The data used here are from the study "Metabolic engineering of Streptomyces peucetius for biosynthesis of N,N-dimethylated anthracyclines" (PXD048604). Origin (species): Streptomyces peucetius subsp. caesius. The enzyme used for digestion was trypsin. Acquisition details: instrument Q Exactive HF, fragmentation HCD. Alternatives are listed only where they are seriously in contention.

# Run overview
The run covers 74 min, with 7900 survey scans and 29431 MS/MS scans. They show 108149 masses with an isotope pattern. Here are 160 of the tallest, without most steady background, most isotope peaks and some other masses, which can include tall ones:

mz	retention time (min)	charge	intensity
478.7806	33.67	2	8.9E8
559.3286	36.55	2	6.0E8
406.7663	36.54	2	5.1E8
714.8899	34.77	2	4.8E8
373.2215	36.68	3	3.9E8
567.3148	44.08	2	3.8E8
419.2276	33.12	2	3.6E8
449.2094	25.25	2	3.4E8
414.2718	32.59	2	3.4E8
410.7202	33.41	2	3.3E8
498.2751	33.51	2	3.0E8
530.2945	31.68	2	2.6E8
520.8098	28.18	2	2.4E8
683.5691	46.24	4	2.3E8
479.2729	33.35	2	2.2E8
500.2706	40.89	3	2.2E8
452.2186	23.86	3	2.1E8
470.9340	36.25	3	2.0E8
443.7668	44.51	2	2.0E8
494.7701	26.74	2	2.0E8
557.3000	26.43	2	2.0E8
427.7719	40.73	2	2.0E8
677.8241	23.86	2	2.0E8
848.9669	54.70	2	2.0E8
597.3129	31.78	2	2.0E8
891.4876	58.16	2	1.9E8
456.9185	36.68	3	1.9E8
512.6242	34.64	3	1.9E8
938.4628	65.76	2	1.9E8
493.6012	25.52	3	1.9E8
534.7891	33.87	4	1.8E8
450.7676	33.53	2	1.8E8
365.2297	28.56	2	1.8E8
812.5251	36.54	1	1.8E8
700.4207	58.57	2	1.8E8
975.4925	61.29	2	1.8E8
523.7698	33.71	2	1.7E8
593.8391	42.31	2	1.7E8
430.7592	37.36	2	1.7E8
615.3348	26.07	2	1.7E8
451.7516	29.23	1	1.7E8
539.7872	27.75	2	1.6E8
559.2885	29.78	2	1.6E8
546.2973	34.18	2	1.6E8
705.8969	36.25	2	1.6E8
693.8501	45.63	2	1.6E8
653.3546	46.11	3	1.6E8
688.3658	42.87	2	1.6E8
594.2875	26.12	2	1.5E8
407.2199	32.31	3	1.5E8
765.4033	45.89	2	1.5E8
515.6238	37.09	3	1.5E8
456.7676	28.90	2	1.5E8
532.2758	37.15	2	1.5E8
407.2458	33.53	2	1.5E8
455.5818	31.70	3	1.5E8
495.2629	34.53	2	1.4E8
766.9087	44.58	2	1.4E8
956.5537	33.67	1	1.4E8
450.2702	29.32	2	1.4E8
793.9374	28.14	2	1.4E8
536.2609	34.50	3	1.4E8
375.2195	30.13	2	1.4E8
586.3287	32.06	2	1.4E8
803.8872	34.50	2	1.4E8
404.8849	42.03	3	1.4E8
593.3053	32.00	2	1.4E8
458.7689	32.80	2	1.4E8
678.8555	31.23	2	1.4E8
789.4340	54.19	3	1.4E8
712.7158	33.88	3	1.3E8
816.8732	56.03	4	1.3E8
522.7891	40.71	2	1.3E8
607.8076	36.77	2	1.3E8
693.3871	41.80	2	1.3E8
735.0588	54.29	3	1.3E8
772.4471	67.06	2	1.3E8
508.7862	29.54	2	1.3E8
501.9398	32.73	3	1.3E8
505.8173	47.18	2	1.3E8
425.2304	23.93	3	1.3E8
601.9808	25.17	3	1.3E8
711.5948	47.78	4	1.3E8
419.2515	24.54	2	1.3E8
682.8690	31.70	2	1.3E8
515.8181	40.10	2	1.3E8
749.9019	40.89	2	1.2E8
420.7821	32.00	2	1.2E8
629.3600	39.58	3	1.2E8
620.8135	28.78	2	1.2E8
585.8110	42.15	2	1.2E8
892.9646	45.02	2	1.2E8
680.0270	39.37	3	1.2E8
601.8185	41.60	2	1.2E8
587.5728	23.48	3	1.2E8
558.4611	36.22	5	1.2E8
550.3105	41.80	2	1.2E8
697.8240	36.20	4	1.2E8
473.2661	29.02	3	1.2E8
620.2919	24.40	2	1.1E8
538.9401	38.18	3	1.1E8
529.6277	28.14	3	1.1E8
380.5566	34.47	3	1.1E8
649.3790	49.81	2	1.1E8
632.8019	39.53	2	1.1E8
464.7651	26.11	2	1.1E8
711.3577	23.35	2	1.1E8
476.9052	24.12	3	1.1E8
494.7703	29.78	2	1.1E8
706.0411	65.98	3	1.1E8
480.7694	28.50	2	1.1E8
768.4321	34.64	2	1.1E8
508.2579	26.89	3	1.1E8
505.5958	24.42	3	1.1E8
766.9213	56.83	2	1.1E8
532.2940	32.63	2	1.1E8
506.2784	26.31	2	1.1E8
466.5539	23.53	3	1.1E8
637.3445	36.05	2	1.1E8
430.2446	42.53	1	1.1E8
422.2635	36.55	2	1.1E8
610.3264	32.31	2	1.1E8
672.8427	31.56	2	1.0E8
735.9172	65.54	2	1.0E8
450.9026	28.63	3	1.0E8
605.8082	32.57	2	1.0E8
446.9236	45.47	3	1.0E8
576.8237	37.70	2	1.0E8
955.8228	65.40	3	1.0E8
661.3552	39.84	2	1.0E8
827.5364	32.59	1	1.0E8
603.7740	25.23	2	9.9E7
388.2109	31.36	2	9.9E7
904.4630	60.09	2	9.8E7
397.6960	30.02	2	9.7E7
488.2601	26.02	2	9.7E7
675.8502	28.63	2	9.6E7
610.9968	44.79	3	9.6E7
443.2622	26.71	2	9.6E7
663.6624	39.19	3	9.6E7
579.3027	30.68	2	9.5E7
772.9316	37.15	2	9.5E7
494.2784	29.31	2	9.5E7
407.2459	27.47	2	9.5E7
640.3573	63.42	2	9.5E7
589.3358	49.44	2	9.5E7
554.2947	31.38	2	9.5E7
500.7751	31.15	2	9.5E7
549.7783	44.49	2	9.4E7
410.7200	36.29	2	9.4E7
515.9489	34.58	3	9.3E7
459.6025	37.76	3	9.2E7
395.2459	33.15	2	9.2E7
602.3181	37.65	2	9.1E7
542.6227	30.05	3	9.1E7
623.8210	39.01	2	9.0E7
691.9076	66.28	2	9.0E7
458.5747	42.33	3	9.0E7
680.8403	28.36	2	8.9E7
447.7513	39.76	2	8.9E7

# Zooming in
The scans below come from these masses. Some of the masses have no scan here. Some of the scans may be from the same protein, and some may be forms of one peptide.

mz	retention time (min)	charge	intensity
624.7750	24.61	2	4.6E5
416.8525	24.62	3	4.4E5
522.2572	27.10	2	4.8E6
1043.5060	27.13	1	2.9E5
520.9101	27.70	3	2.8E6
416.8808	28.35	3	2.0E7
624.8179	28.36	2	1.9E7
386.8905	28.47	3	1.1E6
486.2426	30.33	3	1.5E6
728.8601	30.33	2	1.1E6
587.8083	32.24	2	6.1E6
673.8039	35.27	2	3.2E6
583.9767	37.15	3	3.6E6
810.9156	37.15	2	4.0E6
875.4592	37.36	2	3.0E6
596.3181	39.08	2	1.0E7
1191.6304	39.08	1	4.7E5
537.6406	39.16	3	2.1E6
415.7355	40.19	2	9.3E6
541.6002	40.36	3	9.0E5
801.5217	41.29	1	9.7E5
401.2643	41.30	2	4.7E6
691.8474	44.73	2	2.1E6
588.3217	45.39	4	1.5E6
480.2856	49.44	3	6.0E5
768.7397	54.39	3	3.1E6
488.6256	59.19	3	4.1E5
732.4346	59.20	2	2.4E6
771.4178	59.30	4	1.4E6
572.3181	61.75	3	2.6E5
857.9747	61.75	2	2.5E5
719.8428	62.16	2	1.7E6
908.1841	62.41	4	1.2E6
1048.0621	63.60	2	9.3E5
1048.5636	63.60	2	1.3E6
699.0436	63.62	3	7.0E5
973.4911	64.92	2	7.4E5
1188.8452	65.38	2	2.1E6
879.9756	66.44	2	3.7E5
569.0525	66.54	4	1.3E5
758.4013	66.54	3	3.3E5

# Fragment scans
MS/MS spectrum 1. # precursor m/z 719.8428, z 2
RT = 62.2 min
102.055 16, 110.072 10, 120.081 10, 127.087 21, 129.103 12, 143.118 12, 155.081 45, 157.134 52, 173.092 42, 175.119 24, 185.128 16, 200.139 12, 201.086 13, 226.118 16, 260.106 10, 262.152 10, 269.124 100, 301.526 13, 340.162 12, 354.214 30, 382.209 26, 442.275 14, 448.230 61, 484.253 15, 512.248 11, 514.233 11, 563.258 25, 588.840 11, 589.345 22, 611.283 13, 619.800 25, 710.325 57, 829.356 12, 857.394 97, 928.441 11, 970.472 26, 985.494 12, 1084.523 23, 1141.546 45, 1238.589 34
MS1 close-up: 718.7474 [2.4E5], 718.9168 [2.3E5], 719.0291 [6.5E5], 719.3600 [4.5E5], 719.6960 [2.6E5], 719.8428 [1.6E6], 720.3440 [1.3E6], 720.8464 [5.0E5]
Best hit: AEPGNLFFDWSR
How sure: confident
Source protein: Antibiotic biosynthesis monooxygenase (OGH68_30315, A0ABY6IEA3)
Annotated peaks:
  102.06 immonium E
  120.08 immonium F
  127.09 internal PG-CO
  155.08 internal PG
  173.09 a2
  175.12 y1
  201.09 b2
  262.15 y2
  269.12 internal PGN
  382.21 internal PGNL
  448.23 y3
  563.26 y4
  611.28 y10-NH3²⁺
  619.80 y10²⁺
  710.33 y5
  857.39 y6
  970.47 y7
  1084.52 y8
  1141.55 y9
  1238.59 y10

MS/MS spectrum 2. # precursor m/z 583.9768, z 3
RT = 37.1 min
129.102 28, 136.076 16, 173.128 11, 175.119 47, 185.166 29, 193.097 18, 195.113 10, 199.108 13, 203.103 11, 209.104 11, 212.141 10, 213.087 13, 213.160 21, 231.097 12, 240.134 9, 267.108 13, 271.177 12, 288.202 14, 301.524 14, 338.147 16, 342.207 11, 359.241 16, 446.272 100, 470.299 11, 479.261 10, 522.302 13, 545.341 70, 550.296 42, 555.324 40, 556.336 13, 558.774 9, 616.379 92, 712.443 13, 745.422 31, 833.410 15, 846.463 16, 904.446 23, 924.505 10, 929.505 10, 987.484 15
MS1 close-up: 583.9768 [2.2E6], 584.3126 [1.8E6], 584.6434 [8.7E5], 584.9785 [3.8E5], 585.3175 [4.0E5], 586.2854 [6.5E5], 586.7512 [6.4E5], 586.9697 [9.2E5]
Best hit: VIEHAPEGATEAVSALR
How sure: confident
Annotated peaks:
  175.12 y1
  185.17 a2
  203.10 internal TE-CO
  209.10 internal HA
  213.09 internal TE-H2O
  213.16 b2
  231.10 internal TE
  240.13 b4²⁺
  267.11 internal EH
  271.18 y2-NH3
  288.20 y2
  338.15 internal EHA
  342.21 b3
  359.24 y3
  446.27 y4
  479.26 b4
  522.30 a5
  545.34 y5
  550.30 b5
  558.77 b11-H2O²⁺
  616.38 y6
  745.42 y7
  833.41 b8
  846.46 y8
  904.45 b9
  987.48 b10-H2O

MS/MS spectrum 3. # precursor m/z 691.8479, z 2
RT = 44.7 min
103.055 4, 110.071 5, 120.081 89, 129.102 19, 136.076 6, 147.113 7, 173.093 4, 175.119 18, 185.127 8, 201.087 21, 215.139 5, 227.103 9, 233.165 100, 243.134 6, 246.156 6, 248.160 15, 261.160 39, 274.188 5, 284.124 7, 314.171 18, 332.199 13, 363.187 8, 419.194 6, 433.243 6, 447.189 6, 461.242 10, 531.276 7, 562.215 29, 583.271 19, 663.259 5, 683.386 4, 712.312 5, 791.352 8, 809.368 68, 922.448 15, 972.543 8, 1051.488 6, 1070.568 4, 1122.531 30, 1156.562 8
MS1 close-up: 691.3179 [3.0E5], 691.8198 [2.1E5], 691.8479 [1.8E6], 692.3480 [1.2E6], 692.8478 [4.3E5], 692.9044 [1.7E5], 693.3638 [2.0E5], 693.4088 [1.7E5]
Best hit: FIAELPEGYDTK
How sure: confident
Annotated peaks:
  120.08 immonium F
  129.10 y1-H2O
  136.08 immonium Y
  147.11 y1
  173.09 internal AE-CO
  185.13 internal IA
  201.09 internal AE
  215.14 internal EL-CO
  227.10 internal PE
  233.17 a2
  243.13 internal EL
  248.16 y2
  261.16 b2
  284.12 internal PEG
  314.17 internal IAE
  332.20 b3
  363.19 y3
  433.24 a4
  447.19 internal PEGY
  461.24 b4
  562.22 internal PEGYD
  583.27 y5
  663.26 internal PEGYDT
  712.31 y6
  791.35 y7-H2O
  809.37 y7
  922.45 y8
  1051.49 y9
  1122.53 y10

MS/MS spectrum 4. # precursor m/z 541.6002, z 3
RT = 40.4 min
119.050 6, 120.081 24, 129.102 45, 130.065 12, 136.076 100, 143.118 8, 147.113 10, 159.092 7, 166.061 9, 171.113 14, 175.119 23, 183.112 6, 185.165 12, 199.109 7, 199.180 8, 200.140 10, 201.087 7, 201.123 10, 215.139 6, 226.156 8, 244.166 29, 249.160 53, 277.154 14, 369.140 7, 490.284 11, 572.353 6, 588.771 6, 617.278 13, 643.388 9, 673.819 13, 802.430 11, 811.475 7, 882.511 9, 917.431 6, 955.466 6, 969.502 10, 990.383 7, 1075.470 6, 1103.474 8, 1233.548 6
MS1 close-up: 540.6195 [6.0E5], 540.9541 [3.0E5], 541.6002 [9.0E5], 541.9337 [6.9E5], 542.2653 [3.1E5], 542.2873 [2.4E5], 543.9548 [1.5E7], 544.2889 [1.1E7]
Best hit: YLLGSGDDSREWPK
How sure: confident
Annotated peaks:
  129.10 y1-H2O
  136.08 immonium Y
  143.12 internal LG-CO
  147.11 y1
  159.09 immonium W
  171.11 internal LG
  226.16 y2-H2O
  244.17 y2
  249.16 a2
  277.15 b2
  588.77 y10²⁺
  617.28 y11²⁺
  673.82 y12²⁺
  1233.55 y11

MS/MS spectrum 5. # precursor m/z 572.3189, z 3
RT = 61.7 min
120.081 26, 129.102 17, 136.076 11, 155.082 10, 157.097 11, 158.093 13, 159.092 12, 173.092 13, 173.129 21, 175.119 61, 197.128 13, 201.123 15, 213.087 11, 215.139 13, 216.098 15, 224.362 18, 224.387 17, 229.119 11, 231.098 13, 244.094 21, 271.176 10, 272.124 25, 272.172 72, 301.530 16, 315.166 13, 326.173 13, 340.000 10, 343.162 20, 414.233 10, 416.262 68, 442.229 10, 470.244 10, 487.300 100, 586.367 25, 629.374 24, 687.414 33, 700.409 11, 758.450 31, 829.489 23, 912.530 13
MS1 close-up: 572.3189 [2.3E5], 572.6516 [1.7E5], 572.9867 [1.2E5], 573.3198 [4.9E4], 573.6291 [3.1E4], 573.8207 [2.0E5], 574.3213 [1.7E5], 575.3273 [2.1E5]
Best hit: VGDAVTELTAATVAGALR
How sure: confident
Annotated peaks:
  129.10 a2
  155.08 internal TA-H2O
  157.10 b2
  158.09 y1-NH3
  173.09 internal TA
  173.13 internal VT-CO
  175.12 y1
  197.13 internal LT-H2O
  201.12 internal VT
  213.09 internal TE-H2O
  215.14 internal LT
  231.10 internal TE
  244.09 internal GDA
  271.18 y2-NH3
  272.12 b3
  315.17 a4
  343.16 b4
  414.23 a5
  416.26 y4
  442.23 b5
  487.30 y5
  586.37 y6
  687.41 y7
  758.45 y8
  829.49 y9
  912.53 y10-H2O

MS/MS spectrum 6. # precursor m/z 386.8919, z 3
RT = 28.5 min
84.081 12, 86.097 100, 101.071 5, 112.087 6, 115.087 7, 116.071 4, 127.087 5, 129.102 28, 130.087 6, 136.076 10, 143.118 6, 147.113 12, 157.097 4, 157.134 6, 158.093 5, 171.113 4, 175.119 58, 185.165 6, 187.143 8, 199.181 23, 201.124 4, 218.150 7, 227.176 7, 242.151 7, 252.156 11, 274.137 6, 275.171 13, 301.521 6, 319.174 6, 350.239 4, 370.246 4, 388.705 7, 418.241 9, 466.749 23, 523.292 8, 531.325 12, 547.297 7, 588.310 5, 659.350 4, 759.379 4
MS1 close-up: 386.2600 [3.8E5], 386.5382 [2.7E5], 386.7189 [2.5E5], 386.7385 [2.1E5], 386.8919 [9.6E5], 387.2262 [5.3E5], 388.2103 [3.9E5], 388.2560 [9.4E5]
Best hit: LLGVSADTARR
How sure: confident
Source protein: Helix-turn-helix transcriptional regulator (OGH68_29900, A0ABY6IE29)
Annotated peaks:
  86.10 immonium L/I
  112.09 immonium R-NH3
  129.10 internal GV-CO
  143.12 internal LG-CO
  157.10 internal GV
  158.09 y1-NH3
  171.11 internal LG
  175.12 y1
  199.18 a2
  227.18 b2
  252.16 y4²⁺
  388.71 y7²⁺
  466.75 y9²⁺
  523.29 y10²⁺
  759.38 y7-NH3

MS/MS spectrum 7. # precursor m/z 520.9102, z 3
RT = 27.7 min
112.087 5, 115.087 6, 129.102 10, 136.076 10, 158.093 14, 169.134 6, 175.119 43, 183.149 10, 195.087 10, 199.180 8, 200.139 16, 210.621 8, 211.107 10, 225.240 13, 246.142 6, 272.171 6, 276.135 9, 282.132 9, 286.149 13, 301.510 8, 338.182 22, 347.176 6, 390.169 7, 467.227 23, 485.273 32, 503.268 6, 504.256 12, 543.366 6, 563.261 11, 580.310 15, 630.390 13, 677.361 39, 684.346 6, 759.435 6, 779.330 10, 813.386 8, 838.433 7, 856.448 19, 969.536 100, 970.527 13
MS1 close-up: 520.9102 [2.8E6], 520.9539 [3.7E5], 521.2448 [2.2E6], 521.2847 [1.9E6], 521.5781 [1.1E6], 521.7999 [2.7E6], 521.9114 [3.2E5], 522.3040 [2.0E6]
Best hit: unknown

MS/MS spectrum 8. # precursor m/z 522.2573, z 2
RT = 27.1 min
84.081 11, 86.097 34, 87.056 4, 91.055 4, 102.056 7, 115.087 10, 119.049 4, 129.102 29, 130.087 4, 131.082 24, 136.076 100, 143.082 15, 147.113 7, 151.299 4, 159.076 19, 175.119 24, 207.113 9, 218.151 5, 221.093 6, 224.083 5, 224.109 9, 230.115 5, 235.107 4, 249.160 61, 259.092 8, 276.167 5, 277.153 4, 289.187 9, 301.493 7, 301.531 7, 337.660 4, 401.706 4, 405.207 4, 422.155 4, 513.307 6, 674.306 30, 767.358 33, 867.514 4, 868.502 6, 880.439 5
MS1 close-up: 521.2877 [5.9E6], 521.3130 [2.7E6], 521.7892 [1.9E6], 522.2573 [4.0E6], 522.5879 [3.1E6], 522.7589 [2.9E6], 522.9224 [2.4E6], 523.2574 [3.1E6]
Best hit: YIGYEEAAK
How sure: confident
Source protein: Fumarate hydratase class II (fumC, A0ABY6IBB9)
Annotated peaks:
  84.08 immonium K-NH3
  86.10 immonium L/I
  102.06 immonium E
  115.09 internal AA-CO
  129.10 y1-H2O
  130.09 y1-NH3
  136.08 immonium Y
  143.08 internal AA
  147.11 y1
  218.15 y2
  221.09 internal GY
  249.16 a2
  259.09 internal EE
  277.15 b2
  289.19 y3
  422.16 internal YEE
  767.36 y7
  880.44 y8

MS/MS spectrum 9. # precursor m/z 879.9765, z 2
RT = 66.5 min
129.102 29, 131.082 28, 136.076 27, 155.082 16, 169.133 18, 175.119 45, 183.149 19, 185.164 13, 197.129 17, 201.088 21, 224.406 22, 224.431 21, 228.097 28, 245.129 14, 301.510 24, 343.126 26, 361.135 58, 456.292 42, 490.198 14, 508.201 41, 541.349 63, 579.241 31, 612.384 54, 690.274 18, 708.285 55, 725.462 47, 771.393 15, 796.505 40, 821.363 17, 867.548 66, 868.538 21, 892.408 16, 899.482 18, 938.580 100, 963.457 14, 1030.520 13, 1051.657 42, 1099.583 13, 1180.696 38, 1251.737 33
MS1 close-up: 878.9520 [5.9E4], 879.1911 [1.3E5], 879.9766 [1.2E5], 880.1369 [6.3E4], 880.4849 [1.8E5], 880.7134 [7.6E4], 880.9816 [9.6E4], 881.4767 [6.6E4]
Best hit: (cam)-TSDFAEIAAALAPIGVR
How sure: leaning
Annotated peaks:
  131.08 a1
  175.12 y1
  201.09 internal AE
  228.10 b2-H2O
  343.13 b3-H2O
  361.14 b3
  490.20 b4-H2O
  508.20 b4
  541.35 y5
  579.24 b5
  612.38 y6
  690.27 b6-H2O
  708.29 b6
  725.46 y7
  796.51 y8
  821.36 b7
  867.55 y9
  892.41 b8
  938.58 y10
  963.46 b9
  1051.66 y11
  1180.70 y12
  1251.74 y13

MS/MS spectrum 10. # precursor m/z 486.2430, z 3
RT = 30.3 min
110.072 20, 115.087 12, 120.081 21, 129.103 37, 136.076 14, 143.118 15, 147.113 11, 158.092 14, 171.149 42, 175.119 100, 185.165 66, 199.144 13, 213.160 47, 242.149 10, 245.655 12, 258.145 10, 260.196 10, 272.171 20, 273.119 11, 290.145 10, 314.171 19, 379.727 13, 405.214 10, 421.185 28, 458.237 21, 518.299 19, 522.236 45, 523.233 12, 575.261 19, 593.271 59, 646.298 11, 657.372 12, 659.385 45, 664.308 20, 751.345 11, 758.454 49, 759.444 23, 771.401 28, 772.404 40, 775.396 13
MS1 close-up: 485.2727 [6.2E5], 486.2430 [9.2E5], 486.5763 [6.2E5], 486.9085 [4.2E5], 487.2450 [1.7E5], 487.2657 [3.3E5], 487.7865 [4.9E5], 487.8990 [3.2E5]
Best hit: KEFITSSAATMDR
How sure: confident
Annotated peaks:
  120.08 immonium F
  158.09 y1-NH3
  175.12 y1
  258.15 b2
  273.12 y2-NH3
  290.15 y2
  405.21 b3
  421.19 y3
  518.30 b4
  522.24 y4
  575.26 y5-H2O
  593.27 y5
  646.30 y6-H2O
  664.31 y6
  751.35 y7
  775.40 b7-H2O

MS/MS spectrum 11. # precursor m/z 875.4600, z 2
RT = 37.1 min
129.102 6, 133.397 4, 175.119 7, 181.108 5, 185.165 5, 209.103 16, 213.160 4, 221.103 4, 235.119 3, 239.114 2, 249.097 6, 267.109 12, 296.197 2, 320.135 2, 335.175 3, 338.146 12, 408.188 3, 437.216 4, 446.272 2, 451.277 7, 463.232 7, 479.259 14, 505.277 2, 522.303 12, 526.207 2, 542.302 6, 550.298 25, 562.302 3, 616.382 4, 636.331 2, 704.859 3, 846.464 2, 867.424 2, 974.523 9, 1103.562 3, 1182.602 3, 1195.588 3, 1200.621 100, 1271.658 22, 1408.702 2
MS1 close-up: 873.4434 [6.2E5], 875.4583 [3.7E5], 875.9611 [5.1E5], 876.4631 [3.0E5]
Same neutral mass as scan 2, at another charge and at about the same time. Shared peaks include that scan's b2, b4, b5, y1, y4, y6 and y8.
Best hit: VIEHAPEGATEAVSALR
How sure: confident
Annotated peaks:
  175.12 y1
  181.11 internal HA-CO
  185.17 a2
  209.10 internal HA
  213.16 b2
  239.11 internal EH-CO
  249.10 internal EH-H2O
  267.11 internal EH
  320.14 internal EHA-H2O
  338.15 internal EHA
  446.27 y4
  479.26 b4
  522.30 a5
  550.30 b5
  616.38 y6
  636.33 y13²⁺
  704.86 y14²⁺
  846.46 y8
  974.52 y10
  1103.56 y11
  1182.60 y12-H2O
  1200.62 y12
  1271.66 y13
  1408.70 y14

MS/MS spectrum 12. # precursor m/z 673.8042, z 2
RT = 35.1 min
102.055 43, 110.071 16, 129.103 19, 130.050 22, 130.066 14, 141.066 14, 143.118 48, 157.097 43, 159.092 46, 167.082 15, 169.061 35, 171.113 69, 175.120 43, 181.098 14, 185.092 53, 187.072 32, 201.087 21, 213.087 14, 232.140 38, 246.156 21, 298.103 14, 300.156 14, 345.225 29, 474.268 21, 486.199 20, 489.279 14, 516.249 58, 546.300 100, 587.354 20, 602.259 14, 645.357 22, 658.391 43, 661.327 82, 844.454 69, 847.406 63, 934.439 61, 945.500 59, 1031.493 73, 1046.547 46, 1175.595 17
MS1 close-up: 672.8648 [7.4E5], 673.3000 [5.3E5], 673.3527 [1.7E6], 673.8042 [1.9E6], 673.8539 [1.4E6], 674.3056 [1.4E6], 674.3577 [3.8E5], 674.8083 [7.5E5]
Best hit: EGEPSWDGGSLGR
How sure: confident
Annotated peaks:
  102.06 a1
  157.10 internal PS-CO
  159.09 immonium W
  167.08 internal PS-H2O
  169.06 b2-H2O
  175.12 y1
  185.09 internal PS
  187.07 b2
  232.14 y2
  298.10 b3-H2O
  345.23 y3
  486.20 internal PSWD
  489.28 y5
  516.25 y10²⁺
  546.30 y6
  661.33 y7
  847.41 y8
  934.44 y9
  1031.49 y10
Likely interfering peptide: VAETTGEALEIGR (2+), giving b2 171.11, b3 300.16, y4 474.27, y5 587.35, y6 658.39, y8 844.45, y9 945.50, y10 1046.55, y11 1175.60

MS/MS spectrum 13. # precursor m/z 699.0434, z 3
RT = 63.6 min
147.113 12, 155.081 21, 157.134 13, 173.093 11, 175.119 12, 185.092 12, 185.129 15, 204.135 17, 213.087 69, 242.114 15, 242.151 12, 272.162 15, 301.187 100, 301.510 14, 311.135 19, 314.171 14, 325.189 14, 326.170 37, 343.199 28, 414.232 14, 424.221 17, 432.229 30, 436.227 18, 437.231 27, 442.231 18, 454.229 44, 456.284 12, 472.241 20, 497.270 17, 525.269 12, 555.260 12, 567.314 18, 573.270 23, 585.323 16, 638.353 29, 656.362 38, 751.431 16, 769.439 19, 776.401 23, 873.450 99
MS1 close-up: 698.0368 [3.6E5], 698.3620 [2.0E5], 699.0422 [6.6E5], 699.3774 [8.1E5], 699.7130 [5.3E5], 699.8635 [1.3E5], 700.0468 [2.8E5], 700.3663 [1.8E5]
Best hit: TGLAEIALPDLQPGSSIMPGK
How sure: confident
Source protein: Fumarate hydratase class II (fumC, A0ABY6IBB9)
Annotated peaks:
  147.11 y1
  155.08 internal PG
  157.13 internal LA-CO
  185.09 internal PD-CO
  185.13 internal LA
  204.14 y2
  213.09 internal PD
  242.11 internal PGS
  242.15 internal LQ
  272.16 b3
  301.19 y3
  314.17 internal LAE
  325.19 b4-H2O
  326.17 internal LPD
  343.20 b4
  432.23 y4
  437.23 y9²⁺
  442.23 internal PGSSI
  454.23 b5-H2O
  472.24 b5
  567.31 b6-H2O
  573.27 internal PGSSIM
  585.32 b6
  638.35 b7-H2O
  656.36 b7
  751.43 b8-H2O
  769.44 b8
  776.40 y8
  873.45 y9

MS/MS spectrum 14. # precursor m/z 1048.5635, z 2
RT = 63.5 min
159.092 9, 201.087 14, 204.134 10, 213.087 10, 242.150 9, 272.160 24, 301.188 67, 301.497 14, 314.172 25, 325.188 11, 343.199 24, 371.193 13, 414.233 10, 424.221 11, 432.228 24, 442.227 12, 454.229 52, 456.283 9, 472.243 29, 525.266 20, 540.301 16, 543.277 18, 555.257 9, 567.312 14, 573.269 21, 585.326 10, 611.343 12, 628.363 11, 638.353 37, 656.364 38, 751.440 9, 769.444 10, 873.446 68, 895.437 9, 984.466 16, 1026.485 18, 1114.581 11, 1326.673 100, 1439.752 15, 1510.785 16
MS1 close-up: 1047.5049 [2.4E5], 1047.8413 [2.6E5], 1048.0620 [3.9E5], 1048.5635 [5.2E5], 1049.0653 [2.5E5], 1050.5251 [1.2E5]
Best hit: TGLAEIALPDLQPGSSIMPGK via the M+1 peak
How sure: confident
Source protein: Fumarate hydratase class II (fumC, A0ABY6IBB9)
Annotated peaks:
  201.09 internal AE
  204.13 y2
  213.09 internal PD
  242.15 internal LQ
  272.16 b3
  301.19 y3
  314.17 internal LAE
  325.19 b4-H2O
  343.20 b4
  371.19 internal GLAE
  432.23 y4
  442.23 internal PGSSI
  454.23 b5-H2O
  472.24 b5
  567.31 b6-H2O
  573.27 internal PGSSIM
  585.33 b6
  628.36 a7
  638.35 b7-H2O
  656.36 b7
  751.44 b8-H2O
  769.44 b8
  873.45 y9
  984.47 y10-NH3
  1114.58 y11
  1326.67 y13
  1439.75 y14
  1510.79 y15

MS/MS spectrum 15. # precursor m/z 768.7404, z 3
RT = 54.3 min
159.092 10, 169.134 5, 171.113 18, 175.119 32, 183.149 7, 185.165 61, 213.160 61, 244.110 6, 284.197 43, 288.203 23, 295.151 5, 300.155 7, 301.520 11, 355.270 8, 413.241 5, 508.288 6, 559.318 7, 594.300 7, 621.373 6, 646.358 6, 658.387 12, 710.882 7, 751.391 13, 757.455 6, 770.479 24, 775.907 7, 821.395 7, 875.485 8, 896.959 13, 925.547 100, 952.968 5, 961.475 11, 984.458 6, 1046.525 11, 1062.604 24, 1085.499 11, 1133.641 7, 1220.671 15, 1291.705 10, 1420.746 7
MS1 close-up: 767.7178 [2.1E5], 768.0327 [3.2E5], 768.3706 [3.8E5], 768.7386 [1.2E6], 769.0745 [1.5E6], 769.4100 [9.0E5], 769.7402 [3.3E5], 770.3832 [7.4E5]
Best hit: LVAVEGWEEASAHPAVVAAELR
How sure: confident
Annotated peaks:
  159.09 immonium W
  171.11 internal VA
  175.12 y1
  185.17 a2
  213.16 b2
  244.11 internal GW
  284.20 b3
  288.20 y2
  300.16 internal AVE
  559.32 y5
  646.36 y13²⁺
  658.39 y6
  710.88 y14²⁺
  757.46 y7
  896.96 y17²⁺
  925.55 y9
  952.97 y18-NH3²⁺
  961.48 y18²⁺
  1046.53 y20²⁺
  1062.60 y10
  1133.64 y11
  1220.67 y12
  1291.71 y13
  1420.75 y14

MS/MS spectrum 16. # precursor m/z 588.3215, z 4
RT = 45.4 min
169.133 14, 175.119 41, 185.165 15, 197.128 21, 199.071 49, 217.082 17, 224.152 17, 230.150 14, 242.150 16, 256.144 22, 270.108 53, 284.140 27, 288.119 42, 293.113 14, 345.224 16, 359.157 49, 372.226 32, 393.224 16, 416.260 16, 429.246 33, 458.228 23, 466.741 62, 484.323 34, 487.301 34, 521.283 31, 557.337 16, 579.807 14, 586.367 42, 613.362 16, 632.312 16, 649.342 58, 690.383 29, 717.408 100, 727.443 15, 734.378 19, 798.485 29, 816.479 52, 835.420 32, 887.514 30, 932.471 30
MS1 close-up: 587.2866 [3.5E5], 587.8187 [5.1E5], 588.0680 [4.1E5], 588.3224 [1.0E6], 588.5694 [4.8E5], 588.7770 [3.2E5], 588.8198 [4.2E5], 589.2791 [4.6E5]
Best hit: not identified

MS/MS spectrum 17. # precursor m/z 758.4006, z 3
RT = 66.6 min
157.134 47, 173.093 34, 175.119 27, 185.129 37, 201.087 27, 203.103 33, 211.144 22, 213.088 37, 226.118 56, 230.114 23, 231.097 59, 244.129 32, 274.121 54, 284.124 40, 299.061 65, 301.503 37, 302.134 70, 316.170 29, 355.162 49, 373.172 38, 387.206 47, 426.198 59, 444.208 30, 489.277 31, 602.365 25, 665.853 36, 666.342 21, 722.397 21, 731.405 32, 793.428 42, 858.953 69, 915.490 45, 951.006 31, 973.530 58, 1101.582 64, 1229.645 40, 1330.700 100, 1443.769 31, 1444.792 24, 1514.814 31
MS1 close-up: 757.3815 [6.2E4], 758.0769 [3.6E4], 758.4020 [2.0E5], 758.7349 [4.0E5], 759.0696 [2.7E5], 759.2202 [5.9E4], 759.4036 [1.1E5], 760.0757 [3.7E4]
Best hit: AATEAIMAAITQQLEELRGEK
How sure: confident
Annotated peaks:
  157.13 internal AI-CO
  173.09 internal AT
  185.13 internal AI
  201.09 internal EA
  203.10 internal TE-CO
  213.09 internal TE-H2O
  226.12 b3-H2O
  230.11 internal TQ
  231.10 internal TE
  244.13 b3
  274.12 internal MAA
  284.12 internal ATE-H2O
  302.13 internal ATE
  316.17 internal AIM
  355.16 b4-H2O
  373.17 b4
  387.21 internal AIMA
  426.20 b5-H2O
  444.21 b5
  489.28 y4
  602.37 y5
  665.85 y11²⁺
  722.40 y12²⁺
  731.41 y6
  793.43 y14²⁺
  858.95 y15²⁺
  915.49 y16²⁺
  951.01 y17²⁺
  973.53 y8
  1101.58 y9
  1229.65 y10
  1330.70 y11
  1443.77 y12
  1514.81 y13

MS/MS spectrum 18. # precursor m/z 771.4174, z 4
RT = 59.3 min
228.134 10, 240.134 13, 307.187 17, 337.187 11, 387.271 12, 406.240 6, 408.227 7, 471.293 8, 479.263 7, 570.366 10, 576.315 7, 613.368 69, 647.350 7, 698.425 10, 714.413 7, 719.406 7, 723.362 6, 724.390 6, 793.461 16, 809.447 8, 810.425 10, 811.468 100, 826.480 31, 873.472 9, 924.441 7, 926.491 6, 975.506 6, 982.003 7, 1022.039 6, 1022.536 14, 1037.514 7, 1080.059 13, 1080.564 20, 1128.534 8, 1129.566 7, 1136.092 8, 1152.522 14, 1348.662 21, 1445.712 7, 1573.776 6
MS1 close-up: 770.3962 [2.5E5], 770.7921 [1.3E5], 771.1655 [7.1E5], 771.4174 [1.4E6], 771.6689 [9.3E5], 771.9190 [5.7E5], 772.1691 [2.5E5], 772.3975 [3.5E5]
Best hit: KTLQVQAGPPVDLDRFYDLDPTPEVLR
How sure: fairly confident
Annotated peaks:
  228.13 internal QV
  307.19 y5²⁺
  387.27 y3
  406.24 y7²⁺
  471.29 b4
  570.37 b5
  613.37 y5
  698.43 b6
  714.41 y6
  793.46 y7-H2O
  809.45 b8-NH3
  811.47 y7
  826.48 b8
  926.49 y8
  1022.54 b18²⁺
  1080.56 y18²⁺
  1348.66 b24²⁺

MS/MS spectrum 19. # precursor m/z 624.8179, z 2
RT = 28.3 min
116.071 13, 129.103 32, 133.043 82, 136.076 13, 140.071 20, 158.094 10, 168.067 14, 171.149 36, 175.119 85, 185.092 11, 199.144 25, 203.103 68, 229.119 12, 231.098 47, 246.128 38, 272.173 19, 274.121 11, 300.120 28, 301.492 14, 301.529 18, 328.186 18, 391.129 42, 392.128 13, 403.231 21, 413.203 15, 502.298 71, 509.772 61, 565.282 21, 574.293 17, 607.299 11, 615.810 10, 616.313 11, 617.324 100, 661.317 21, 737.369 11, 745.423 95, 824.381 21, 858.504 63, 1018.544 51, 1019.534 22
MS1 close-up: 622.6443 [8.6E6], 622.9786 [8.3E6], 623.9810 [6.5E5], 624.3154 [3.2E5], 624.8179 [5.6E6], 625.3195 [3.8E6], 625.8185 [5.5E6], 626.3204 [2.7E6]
Best hit: TEC(cam)LKDVVER
How sure: confident
Annotated peaks:
  133.04 immonium C(cam)
  158.09 y1-NH3
  171.15 internal VV-CO
  175.12 y1
  199.14 internal VV
  203.10 a2
  229.12 internal VE
  231.10 b2
  246.13 internal C(cam)L-CO
  274.12 internal C(cam)L
  328.19 internal VVE
  391.13 b3
  403.23 y3
  502.30 y4
  509.77 y8²⁺
  574.29 y9²⁺
  615.81 prec-H2O²⁺
  616.31 prec-H2O²⁺ iso1
  617.32 y5
  745.42 y6
  858.50 y7
  1018.54 y8

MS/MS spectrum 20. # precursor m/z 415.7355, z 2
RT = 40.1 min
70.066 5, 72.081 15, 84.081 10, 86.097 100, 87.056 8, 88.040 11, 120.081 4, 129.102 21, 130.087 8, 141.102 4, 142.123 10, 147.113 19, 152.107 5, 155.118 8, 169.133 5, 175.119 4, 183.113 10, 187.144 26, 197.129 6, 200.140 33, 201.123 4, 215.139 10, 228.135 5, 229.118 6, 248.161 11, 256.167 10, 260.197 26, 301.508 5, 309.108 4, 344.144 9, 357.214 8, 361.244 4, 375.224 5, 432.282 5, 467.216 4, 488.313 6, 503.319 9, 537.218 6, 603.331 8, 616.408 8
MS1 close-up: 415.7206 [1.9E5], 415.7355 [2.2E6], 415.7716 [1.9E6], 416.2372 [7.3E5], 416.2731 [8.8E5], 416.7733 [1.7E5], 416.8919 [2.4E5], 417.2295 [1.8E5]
Best hit: NLDLDLK
How sure: confident
Annotated peaks:
  84.08 immonium K-NH3
  86.10 immonium L/I
  87.06 a1
  88.04 immonium D
  129.10 y1-H2O
  130.09 y1-NH3
  147.11 y1
  200.14 a2
  201.12 internal LD-CO
  228.14 b2
  229.12 internal LD
  260.20 y2
  344.14 internal DLD
  357.21 y3-H2O
  375.22 y3
  488.31 y4
  603.33 y5

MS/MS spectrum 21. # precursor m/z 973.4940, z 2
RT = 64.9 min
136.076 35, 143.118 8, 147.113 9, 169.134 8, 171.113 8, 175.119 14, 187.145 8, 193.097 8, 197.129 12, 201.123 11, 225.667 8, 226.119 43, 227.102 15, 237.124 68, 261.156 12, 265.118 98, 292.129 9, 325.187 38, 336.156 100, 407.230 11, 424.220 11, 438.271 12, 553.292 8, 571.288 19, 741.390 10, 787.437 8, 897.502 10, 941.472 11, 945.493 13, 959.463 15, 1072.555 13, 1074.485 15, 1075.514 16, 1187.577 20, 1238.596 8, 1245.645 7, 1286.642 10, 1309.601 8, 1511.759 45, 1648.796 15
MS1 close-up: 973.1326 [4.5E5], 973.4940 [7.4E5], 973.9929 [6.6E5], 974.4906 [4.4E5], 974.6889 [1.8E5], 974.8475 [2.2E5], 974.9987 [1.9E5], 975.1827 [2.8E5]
Best hit: TYAVPQVIDSMGIFYNK
How sure: confident
Annotated peaks:
  136.08 immonium Y
  143.12 internal AV-CO
  147.11 y1
  169.13 internal VP-CO
  171.11 internal AV
  197.13 internal VP
  226.12 internal PQ
  237.12 a2
  261.16 y2
  265.12 b2
  325.19 internal VPQ
  336.16 b3
  424.22 y3
  438.27 internal PQVI
  571.29 y4
  741.39 y6
  959.46 y8
  1074.49 y9
  1187.58 y10
  1286.64 y11
  1511.76 y13

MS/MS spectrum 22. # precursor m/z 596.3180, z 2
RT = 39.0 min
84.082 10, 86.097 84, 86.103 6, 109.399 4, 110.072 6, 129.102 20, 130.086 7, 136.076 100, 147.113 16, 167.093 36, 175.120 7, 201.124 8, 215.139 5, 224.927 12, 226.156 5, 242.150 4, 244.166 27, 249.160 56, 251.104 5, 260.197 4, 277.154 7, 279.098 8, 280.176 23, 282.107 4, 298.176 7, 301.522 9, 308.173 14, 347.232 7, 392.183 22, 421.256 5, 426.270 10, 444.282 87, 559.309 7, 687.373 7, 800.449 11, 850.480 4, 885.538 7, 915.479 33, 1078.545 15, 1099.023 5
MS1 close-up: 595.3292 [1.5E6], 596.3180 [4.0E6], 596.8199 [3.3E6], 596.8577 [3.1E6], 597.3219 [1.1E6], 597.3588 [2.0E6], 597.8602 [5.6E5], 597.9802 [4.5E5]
Best hit: IYDLQDPSIK
How sure: confident
Annotated peaks:
  84.08 immonium K-NH3
  86.10 immonium L/I
  129.10 y1-H2O
  130.09 y1-NH3
  136.08 immonium Y
  147.11 y1
  201.12 internal SI
  242.15 internal LQ
  249.16 a2
  251.10 internal YD-CO
  260.20 y2
  277.15 b2
  279.10 internal YD
  298.18 internal PSI
  347.23 y3
  392.18 b3
  426.27 y4-H2O
  444.28 y4
  559.31 y5
  687.37 y6
  800.45 y7
  915.48 y8
  1078.55 y9

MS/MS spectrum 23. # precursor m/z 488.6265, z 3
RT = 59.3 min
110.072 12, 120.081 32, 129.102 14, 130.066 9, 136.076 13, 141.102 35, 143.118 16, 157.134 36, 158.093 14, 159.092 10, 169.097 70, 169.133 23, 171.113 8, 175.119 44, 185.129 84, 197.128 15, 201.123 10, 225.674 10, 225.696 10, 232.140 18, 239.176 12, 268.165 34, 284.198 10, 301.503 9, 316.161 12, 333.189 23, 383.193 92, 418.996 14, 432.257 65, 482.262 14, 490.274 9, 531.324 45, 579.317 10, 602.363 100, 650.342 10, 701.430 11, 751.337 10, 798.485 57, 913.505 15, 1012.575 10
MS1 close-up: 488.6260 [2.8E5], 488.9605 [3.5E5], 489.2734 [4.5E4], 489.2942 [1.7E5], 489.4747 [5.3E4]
Best hit: LAVPAVDPVAVVTGR
How sure: confident
Annotated peaks:
  141.10 internal PA-CO
  143.12 internal AV-CO
  157.13 a2
  158.09 y1-NH3
  169.10 internal PA
  169.13 internal VP-CO
  171.11 internal AV
  175.12 y1
  185.13 b2
  197.13 internal VP
  201.12 internal VT
  232.14 y2
  268.17 internal AVP
  284.20 b3
  316.16 y3-NH3
  333.19 y3
  383.19 internal PAVD
  432.26 y4
  531.32 y5
  579.32 internal PAVDPV
  602.36 y6
  701.43 y7
  798.49 y8
  913.51 y9
  1012.58 y10

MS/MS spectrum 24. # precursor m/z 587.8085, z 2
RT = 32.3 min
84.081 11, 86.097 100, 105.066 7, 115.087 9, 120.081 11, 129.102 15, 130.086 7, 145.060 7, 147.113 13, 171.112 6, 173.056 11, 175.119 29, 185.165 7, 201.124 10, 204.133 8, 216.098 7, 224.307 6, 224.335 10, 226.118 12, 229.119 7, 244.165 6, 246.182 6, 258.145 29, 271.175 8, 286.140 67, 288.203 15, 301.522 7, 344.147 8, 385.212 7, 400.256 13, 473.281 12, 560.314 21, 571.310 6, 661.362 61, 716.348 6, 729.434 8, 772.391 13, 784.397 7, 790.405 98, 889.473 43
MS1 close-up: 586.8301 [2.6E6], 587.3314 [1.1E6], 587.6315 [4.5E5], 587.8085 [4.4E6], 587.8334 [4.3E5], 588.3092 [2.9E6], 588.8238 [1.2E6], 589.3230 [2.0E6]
Best hit: DGLVETSGQLR
How sure: leaning
Next best: DGIVETSGQLR (doubtful)
Source protein: Fumarate hydratase class II (fumC, A0ABY6IBB9)
Annotated peaks for the leading candidate:
  86.10 immonium L/I
  145.06 a2
  171.11 internal GL
  173.06 b2
  175.12 y1
  201.12 internal VE-CO
  229.12 internal VE
  258.15 a3
  271.18 y2-NH3
  286.14 b3
  288.20 y2
  385.21 b4
  473.28 y4
  560.31 y5
  661.36 y6
  772.39 y7-H2O
  790.41 y7
  889.47 y8

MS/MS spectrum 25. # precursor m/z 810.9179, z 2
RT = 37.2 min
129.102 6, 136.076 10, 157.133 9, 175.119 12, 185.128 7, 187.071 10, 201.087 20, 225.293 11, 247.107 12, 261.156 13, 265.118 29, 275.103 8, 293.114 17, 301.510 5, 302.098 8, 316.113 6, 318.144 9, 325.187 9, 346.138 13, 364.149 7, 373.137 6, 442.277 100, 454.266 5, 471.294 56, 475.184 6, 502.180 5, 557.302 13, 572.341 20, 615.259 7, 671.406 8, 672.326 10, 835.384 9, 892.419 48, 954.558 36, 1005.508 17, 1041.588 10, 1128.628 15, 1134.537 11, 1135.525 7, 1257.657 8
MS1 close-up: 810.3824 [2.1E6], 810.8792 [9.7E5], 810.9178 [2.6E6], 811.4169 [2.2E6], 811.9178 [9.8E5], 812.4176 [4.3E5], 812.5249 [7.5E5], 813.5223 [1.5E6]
Best hit: EYAESSPSVVTPLNK
How sure: fairly confident
Source protein: Fumarate hydratase class II (fumC, A0ABY6IBB9)
Annotated peaks:
  129.10 y1-H2O
  136.08 immonium Y
  201.09 internal AE
  261.16 y2
  265.12 a2
  275.10 b2-H2O
  293.11 b2
  325.19 internal PLN
  346.14 b3-H2O
  364.15 b3
  454.27 y4-NH3
  471.29 y4
  475.18 b4-H2O
  572.34 y5
  671.41 y6
  954.56 y9
  1041.59 y10
  1128.63 y11
  1257.66 y12
Likely interfering peptide: IADGEELGYDDPAVR (2+), giving y1 175.12, b2 185.13, y4 442.28, y5 557.30, b6 615.26, y6 672.33, y8 892.42, y10 1134.54

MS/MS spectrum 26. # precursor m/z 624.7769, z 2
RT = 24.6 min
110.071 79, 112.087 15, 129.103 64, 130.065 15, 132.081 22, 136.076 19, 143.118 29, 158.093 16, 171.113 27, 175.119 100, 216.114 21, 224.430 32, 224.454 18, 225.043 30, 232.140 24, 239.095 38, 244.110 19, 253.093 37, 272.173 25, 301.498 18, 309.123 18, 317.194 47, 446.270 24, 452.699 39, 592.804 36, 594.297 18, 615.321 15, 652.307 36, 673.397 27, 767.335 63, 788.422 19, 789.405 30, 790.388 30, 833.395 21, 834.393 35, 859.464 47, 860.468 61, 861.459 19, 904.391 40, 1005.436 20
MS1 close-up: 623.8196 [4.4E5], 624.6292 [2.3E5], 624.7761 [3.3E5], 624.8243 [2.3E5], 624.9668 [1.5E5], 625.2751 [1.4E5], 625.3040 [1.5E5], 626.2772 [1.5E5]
Best hit: GWTHDYGDAAR
How sure: confident
Source protein: Uncharacterized protein (OGH68_20070, A0ABY6I945)
Annotated peaks:
  110.07 immonium H
  112.09 immonium R-NH3
  136.08 immonium Y
  158.09 y1-NH3
  175.12 y1
  216.11 a2
  244.11 b2
  317.19 y3
  452.70 y8²⁺
  652.31 y6
  767.34 y7
  904.39 y8
  1005.44 y9

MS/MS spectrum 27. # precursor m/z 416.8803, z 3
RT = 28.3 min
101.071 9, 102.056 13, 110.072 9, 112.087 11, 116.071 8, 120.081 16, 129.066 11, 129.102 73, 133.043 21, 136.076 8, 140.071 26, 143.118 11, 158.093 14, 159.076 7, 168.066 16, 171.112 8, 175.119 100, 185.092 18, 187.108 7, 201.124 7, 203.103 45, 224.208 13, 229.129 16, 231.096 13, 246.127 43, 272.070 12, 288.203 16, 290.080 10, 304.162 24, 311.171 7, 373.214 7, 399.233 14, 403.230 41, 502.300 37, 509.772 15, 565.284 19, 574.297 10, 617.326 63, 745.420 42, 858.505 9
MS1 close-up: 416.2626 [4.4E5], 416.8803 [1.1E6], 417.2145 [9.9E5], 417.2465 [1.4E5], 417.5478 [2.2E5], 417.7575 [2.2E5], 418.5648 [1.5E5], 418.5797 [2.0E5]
The same neutral mass as scan 19, at another charge and at about the same time. Recurring here: that scan's y1, y3, y4, y5, y6, y7, y8²⁺ and y9²⁺.
Best hit: TEC(cam)LKDVVER
How sure: confident
Annotated peaks:
  102.06 immonium E
  112.09 immonium R-NH3
  133.04 immonium C(cam)
  158.09 y1-NH3
  175.12 y1
  203.10 a2
  231.10 b2
  272.07 internal EC(cam)-H2O
  290.08 internal EC(cam)
  304.16 y2
  373.21 y6²⁺
  403.23 y3
  502.30 y4
  509.77 y8²⁺
  565.28 y9-H2O²⁺
  574.30 y9²⁺
  617.33 y5
  745.42 y6
  858.51 y7

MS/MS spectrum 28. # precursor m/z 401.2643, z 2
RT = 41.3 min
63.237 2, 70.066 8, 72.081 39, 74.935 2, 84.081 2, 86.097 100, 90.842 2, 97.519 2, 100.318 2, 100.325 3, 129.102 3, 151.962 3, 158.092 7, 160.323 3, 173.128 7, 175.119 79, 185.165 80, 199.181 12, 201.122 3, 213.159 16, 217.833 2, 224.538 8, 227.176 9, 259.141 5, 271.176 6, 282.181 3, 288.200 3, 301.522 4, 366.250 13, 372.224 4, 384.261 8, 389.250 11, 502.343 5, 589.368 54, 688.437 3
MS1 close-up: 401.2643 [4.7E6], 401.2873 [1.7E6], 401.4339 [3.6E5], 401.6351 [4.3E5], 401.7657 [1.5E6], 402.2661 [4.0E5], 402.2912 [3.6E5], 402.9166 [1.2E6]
Best hit: LVSLLTR
How sure: confident
Source protein: Helix-turn-helix transcriptional regulator (OGH68_29900, A0ABY6IE29)
Annotated peaks:
  72.08 immonium V
  86.10 immonium L/I
  158.09 y1-NH3
  173.13 internal SL-CO
  175.12 y1
  185.17 a2
  199.18 internal LL-CO
  201.12 internal SL
  213.16 b2
  227.18 internal LL
  259.14 y2-NH3
  282.18 b3-H2O
  372.22 y3-NH3
  389.25 y3
  589.37 y5
  688.44 y6

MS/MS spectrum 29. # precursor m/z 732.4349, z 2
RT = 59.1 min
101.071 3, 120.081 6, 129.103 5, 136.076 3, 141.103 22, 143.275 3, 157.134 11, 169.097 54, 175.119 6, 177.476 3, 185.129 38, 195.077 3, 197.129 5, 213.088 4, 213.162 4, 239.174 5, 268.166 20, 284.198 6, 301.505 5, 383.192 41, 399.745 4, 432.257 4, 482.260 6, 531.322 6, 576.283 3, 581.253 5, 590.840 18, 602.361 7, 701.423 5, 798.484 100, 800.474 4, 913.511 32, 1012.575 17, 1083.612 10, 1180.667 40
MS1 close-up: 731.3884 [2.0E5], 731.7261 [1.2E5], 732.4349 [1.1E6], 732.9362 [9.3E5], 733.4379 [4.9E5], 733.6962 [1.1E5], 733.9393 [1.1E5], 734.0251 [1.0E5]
The same neutral mass as scan 23, at another charge and at about the same time. Recurring here: that scan's y1, y4, y5, y6, y7, y8, y9 and y10.
Best hit: LAVPAVDPVAVVTGR
How sure: confident
Annotated peaks:
  141.10 internal PA-CO
  157.13 a2
  169.10 internal PA
  175.12 y1
  185.13 b2
  197.13 internal VP
  213.09 internal DP
  268.17 internal AVP
  284.20 b3
  383.19 internal PAVD
  399.75 y8²⁺
  432.26 y4
  531.32 y5
  590.84 y12²⁺
  602.36 y6
  701.42 y7
  798.48 y8
  913.51 y9
  1012.58 y10
  1083.61 y11
  1180.67 y12

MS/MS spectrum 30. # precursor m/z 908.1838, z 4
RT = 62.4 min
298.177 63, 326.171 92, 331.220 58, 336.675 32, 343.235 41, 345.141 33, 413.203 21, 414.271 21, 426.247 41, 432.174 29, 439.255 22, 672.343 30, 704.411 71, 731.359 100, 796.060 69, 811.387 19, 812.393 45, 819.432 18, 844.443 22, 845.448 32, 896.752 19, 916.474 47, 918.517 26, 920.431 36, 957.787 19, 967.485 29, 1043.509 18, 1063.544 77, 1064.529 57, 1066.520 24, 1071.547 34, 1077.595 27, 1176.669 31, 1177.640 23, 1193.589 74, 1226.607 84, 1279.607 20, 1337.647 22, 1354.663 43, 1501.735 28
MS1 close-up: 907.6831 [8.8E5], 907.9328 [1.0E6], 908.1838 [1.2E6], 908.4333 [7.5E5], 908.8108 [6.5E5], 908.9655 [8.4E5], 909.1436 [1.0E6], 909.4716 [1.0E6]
Best hit: SEQSPLDLAEGDPFGPHNLPYGVFTTADEPDRR via the M+2 peak
How sure: fairly confident
Annotated peaks:
  298.18 internal SPL
  326.17 internal PLD
  331.22 y2
  336.68 y5²⁺
  345.14 b3
  413.20 internal SPLD
  432.17 b4
  439.26 internal PLDL
  672.34 y5
  796.06 y21³⁺
  812.39 y14²⁺
  957.79 y26³⁺
  1193.59 y21²⁺
  1279.61 y23²⁺

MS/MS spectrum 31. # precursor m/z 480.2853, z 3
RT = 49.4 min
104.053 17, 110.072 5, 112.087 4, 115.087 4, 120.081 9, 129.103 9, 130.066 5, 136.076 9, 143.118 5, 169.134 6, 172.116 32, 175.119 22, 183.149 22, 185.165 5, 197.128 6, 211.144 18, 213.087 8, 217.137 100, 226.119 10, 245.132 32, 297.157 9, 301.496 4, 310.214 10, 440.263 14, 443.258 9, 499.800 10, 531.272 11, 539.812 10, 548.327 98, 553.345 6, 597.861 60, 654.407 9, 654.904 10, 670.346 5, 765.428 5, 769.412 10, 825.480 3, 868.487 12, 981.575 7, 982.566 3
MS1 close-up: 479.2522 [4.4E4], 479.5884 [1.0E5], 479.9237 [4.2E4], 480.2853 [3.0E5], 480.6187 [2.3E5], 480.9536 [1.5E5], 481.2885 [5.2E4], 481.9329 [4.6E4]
Best hit: MIVPLVVRPQMR
How sure: confident
Annotated peaks:
  104.05 immonium M
  112.09 immonium R-NH3
  169.13 internal VP-CO
  175.12 y1
  183.15 internal PL-CO
  197.13 internal VP
  211.14 internal PL
  217.14 a2
  226.12 internal PQ
  245.13 b2
  310.21 internal IVP
  443.26 y7²⁺
  499.80 y8²⁺
  531.27 y4
  539.81 y9-NH3²⁺
  548.33 y9²⁺
  597.86 y10²⁺
  654.41 y11²⁺
  654.90 y11²⁺ iso1
  670.35 y5-NH3
  769.41 y6-NH3
  868.49 y7-NH3
  981.58 y8-NH3

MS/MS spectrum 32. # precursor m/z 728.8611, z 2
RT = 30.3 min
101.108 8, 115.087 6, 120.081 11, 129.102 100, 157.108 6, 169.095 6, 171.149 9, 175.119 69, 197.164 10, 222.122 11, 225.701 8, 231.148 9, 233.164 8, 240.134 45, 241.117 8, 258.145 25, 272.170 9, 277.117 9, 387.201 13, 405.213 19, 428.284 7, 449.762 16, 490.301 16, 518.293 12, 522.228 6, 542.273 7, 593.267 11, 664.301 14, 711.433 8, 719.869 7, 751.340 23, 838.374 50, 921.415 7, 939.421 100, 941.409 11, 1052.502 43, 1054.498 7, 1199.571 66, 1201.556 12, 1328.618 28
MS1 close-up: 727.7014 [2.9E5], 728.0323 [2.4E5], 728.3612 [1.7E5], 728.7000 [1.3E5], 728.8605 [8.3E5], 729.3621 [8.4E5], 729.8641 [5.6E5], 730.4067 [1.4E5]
Same neutral mass as scan 10, in a different charge state and at about the same time. Recurring here: that scan's b2, b3, b4, y1, y4, y5, y6 and y7.
Best hit: KEFITSSAATMDR
How sure: confident
Annotated peaks:
  101.11 a1
  120.08 immonium F
  157.11 y1-H2O
  175.12 y1
  240.13 b2-H2O
  241.12 b2-NH3
  258.15 b2
  277.12 internal EF
  387.20 b3-H2O
  405.21 b3
  490.30 a4
  518.29 b4
  522.23 y4
  593.27 y5
  664.30 y6
  751.34 y7
  838.37 y8
  921.42 y9-H2O
  939.42 y9
  1052.50 y10
  1199.57 y11
  1328.62 y12

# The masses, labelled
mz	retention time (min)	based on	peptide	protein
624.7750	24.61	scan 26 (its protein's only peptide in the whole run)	GWTHDYGDAAR	Uncharacterized protein (A0ABY6I945) (rests on one peptide)
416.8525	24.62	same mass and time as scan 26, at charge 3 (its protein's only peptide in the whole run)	GWTHDYGDAAR	Uncharacterized protein (A0ABY6I945) (rests on one peptide)
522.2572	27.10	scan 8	YIGYEEAAK	fumC
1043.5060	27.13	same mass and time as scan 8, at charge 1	YIGYEEAAK	fumC
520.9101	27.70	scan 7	not assigned	-
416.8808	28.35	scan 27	TEC(cam)LKDVVER	-
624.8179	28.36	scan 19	TEC(cam)LKDVVER	-
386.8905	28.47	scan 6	LLGVSADTARR	Helix-turn-helix transcriptional regulator (A0ABY6IE29)
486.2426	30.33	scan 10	KEFITSSAATMDR	-
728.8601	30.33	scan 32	KEFITSSAATMDR	-
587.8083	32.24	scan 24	DGLVETSGQLR (I or L uncertain)	fumC
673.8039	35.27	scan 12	EGEPSWDGGSLGR	-
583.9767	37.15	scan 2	VIEHAPEGATEAVSALR	-
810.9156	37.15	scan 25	EYAESSPSVVTPLNK	fumC
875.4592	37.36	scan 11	VIEHAPEGATEAVSALR	-
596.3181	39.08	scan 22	IYDLQDPSIK	-
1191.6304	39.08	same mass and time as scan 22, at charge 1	IYDLQDPSIK	-
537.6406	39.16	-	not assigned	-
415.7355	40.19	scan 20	NLDLDLK	-
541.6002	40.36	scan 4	YLLGSGDDSREWPK	-
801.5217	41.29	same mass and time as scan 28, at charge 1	LVSLLTR	Helix-turn-helix transcriptional regulator (A0ABY6IE29)
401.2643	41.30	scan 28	LVSLLTR	Helix-turn-helix transcriptional regulator (A0ABY6IE29)
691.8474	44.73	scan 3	FIAELPEGYDTK	-
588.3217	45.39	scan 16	not assigned	-
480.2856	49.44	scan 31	MIVPLVVRPQMR	-
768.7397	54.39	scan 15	LVAVEGWEEASAHPAVVAAELR	-
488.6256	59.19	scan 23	LAVPAVDPVAVVTGR	-
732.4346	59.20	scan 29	LAVPAVDPVAVVTGR	-
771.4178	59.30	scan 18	KTLQVQAGPPVDLDRFYDLDPTPEVLR	-
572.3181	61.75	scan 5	VGDAVTELTAATVAGALR	-
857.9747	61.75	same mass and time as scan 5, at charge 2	VGDAVTELTAATVAGALR	-
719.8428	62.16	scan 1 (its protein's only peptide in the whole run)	AEPGNLFFDWSR	Antibiotic biosynthesis monooxygenase (A0ABY6IEA3) (rests on one peptide)
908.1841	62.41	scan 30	SEQSPLDLAEGDPFGPHNLPYGVFTTADEPDRR via the M+2 peak	-
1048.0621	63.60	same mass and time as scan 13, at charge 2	TGLAEIALPDLQPGSSIMPGK	fumC
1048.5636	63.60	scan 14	TGLAEIALPDLQPGSSIMPGK via the M+1 peak	fumC
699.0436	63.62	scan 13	TGLAEIALPDLQPGSSIMPGK	fumC
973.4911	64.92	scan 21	TYAVPQVIDSMGIFYNK	-
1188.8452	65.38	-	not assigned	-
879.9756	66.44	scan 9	(cam)-TSDFAEIAAALAPIGVR (uncertain)	-
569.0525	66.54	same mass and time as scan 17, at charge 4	AATEAIMAAITQQLEELRGEK	-
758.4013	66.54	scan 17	AATEAIMAAITQQLEELRGEK	-

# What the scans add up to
- Scans 6 and 28: 2 peptides of Helix-turn-helix transcriptional regulator (OGH68_29900, A0ABY6IE29). These scans cover residues 12-22 and 99-105 of its 133 residues.
- Scans 8, 13, 14, 24 and 25: 4 peptides of Fumarate hydratase class II (fumC, A0ABY6IBB9). These scans cover residues 272-282, 304-324 and 400-423 of its 467 residues.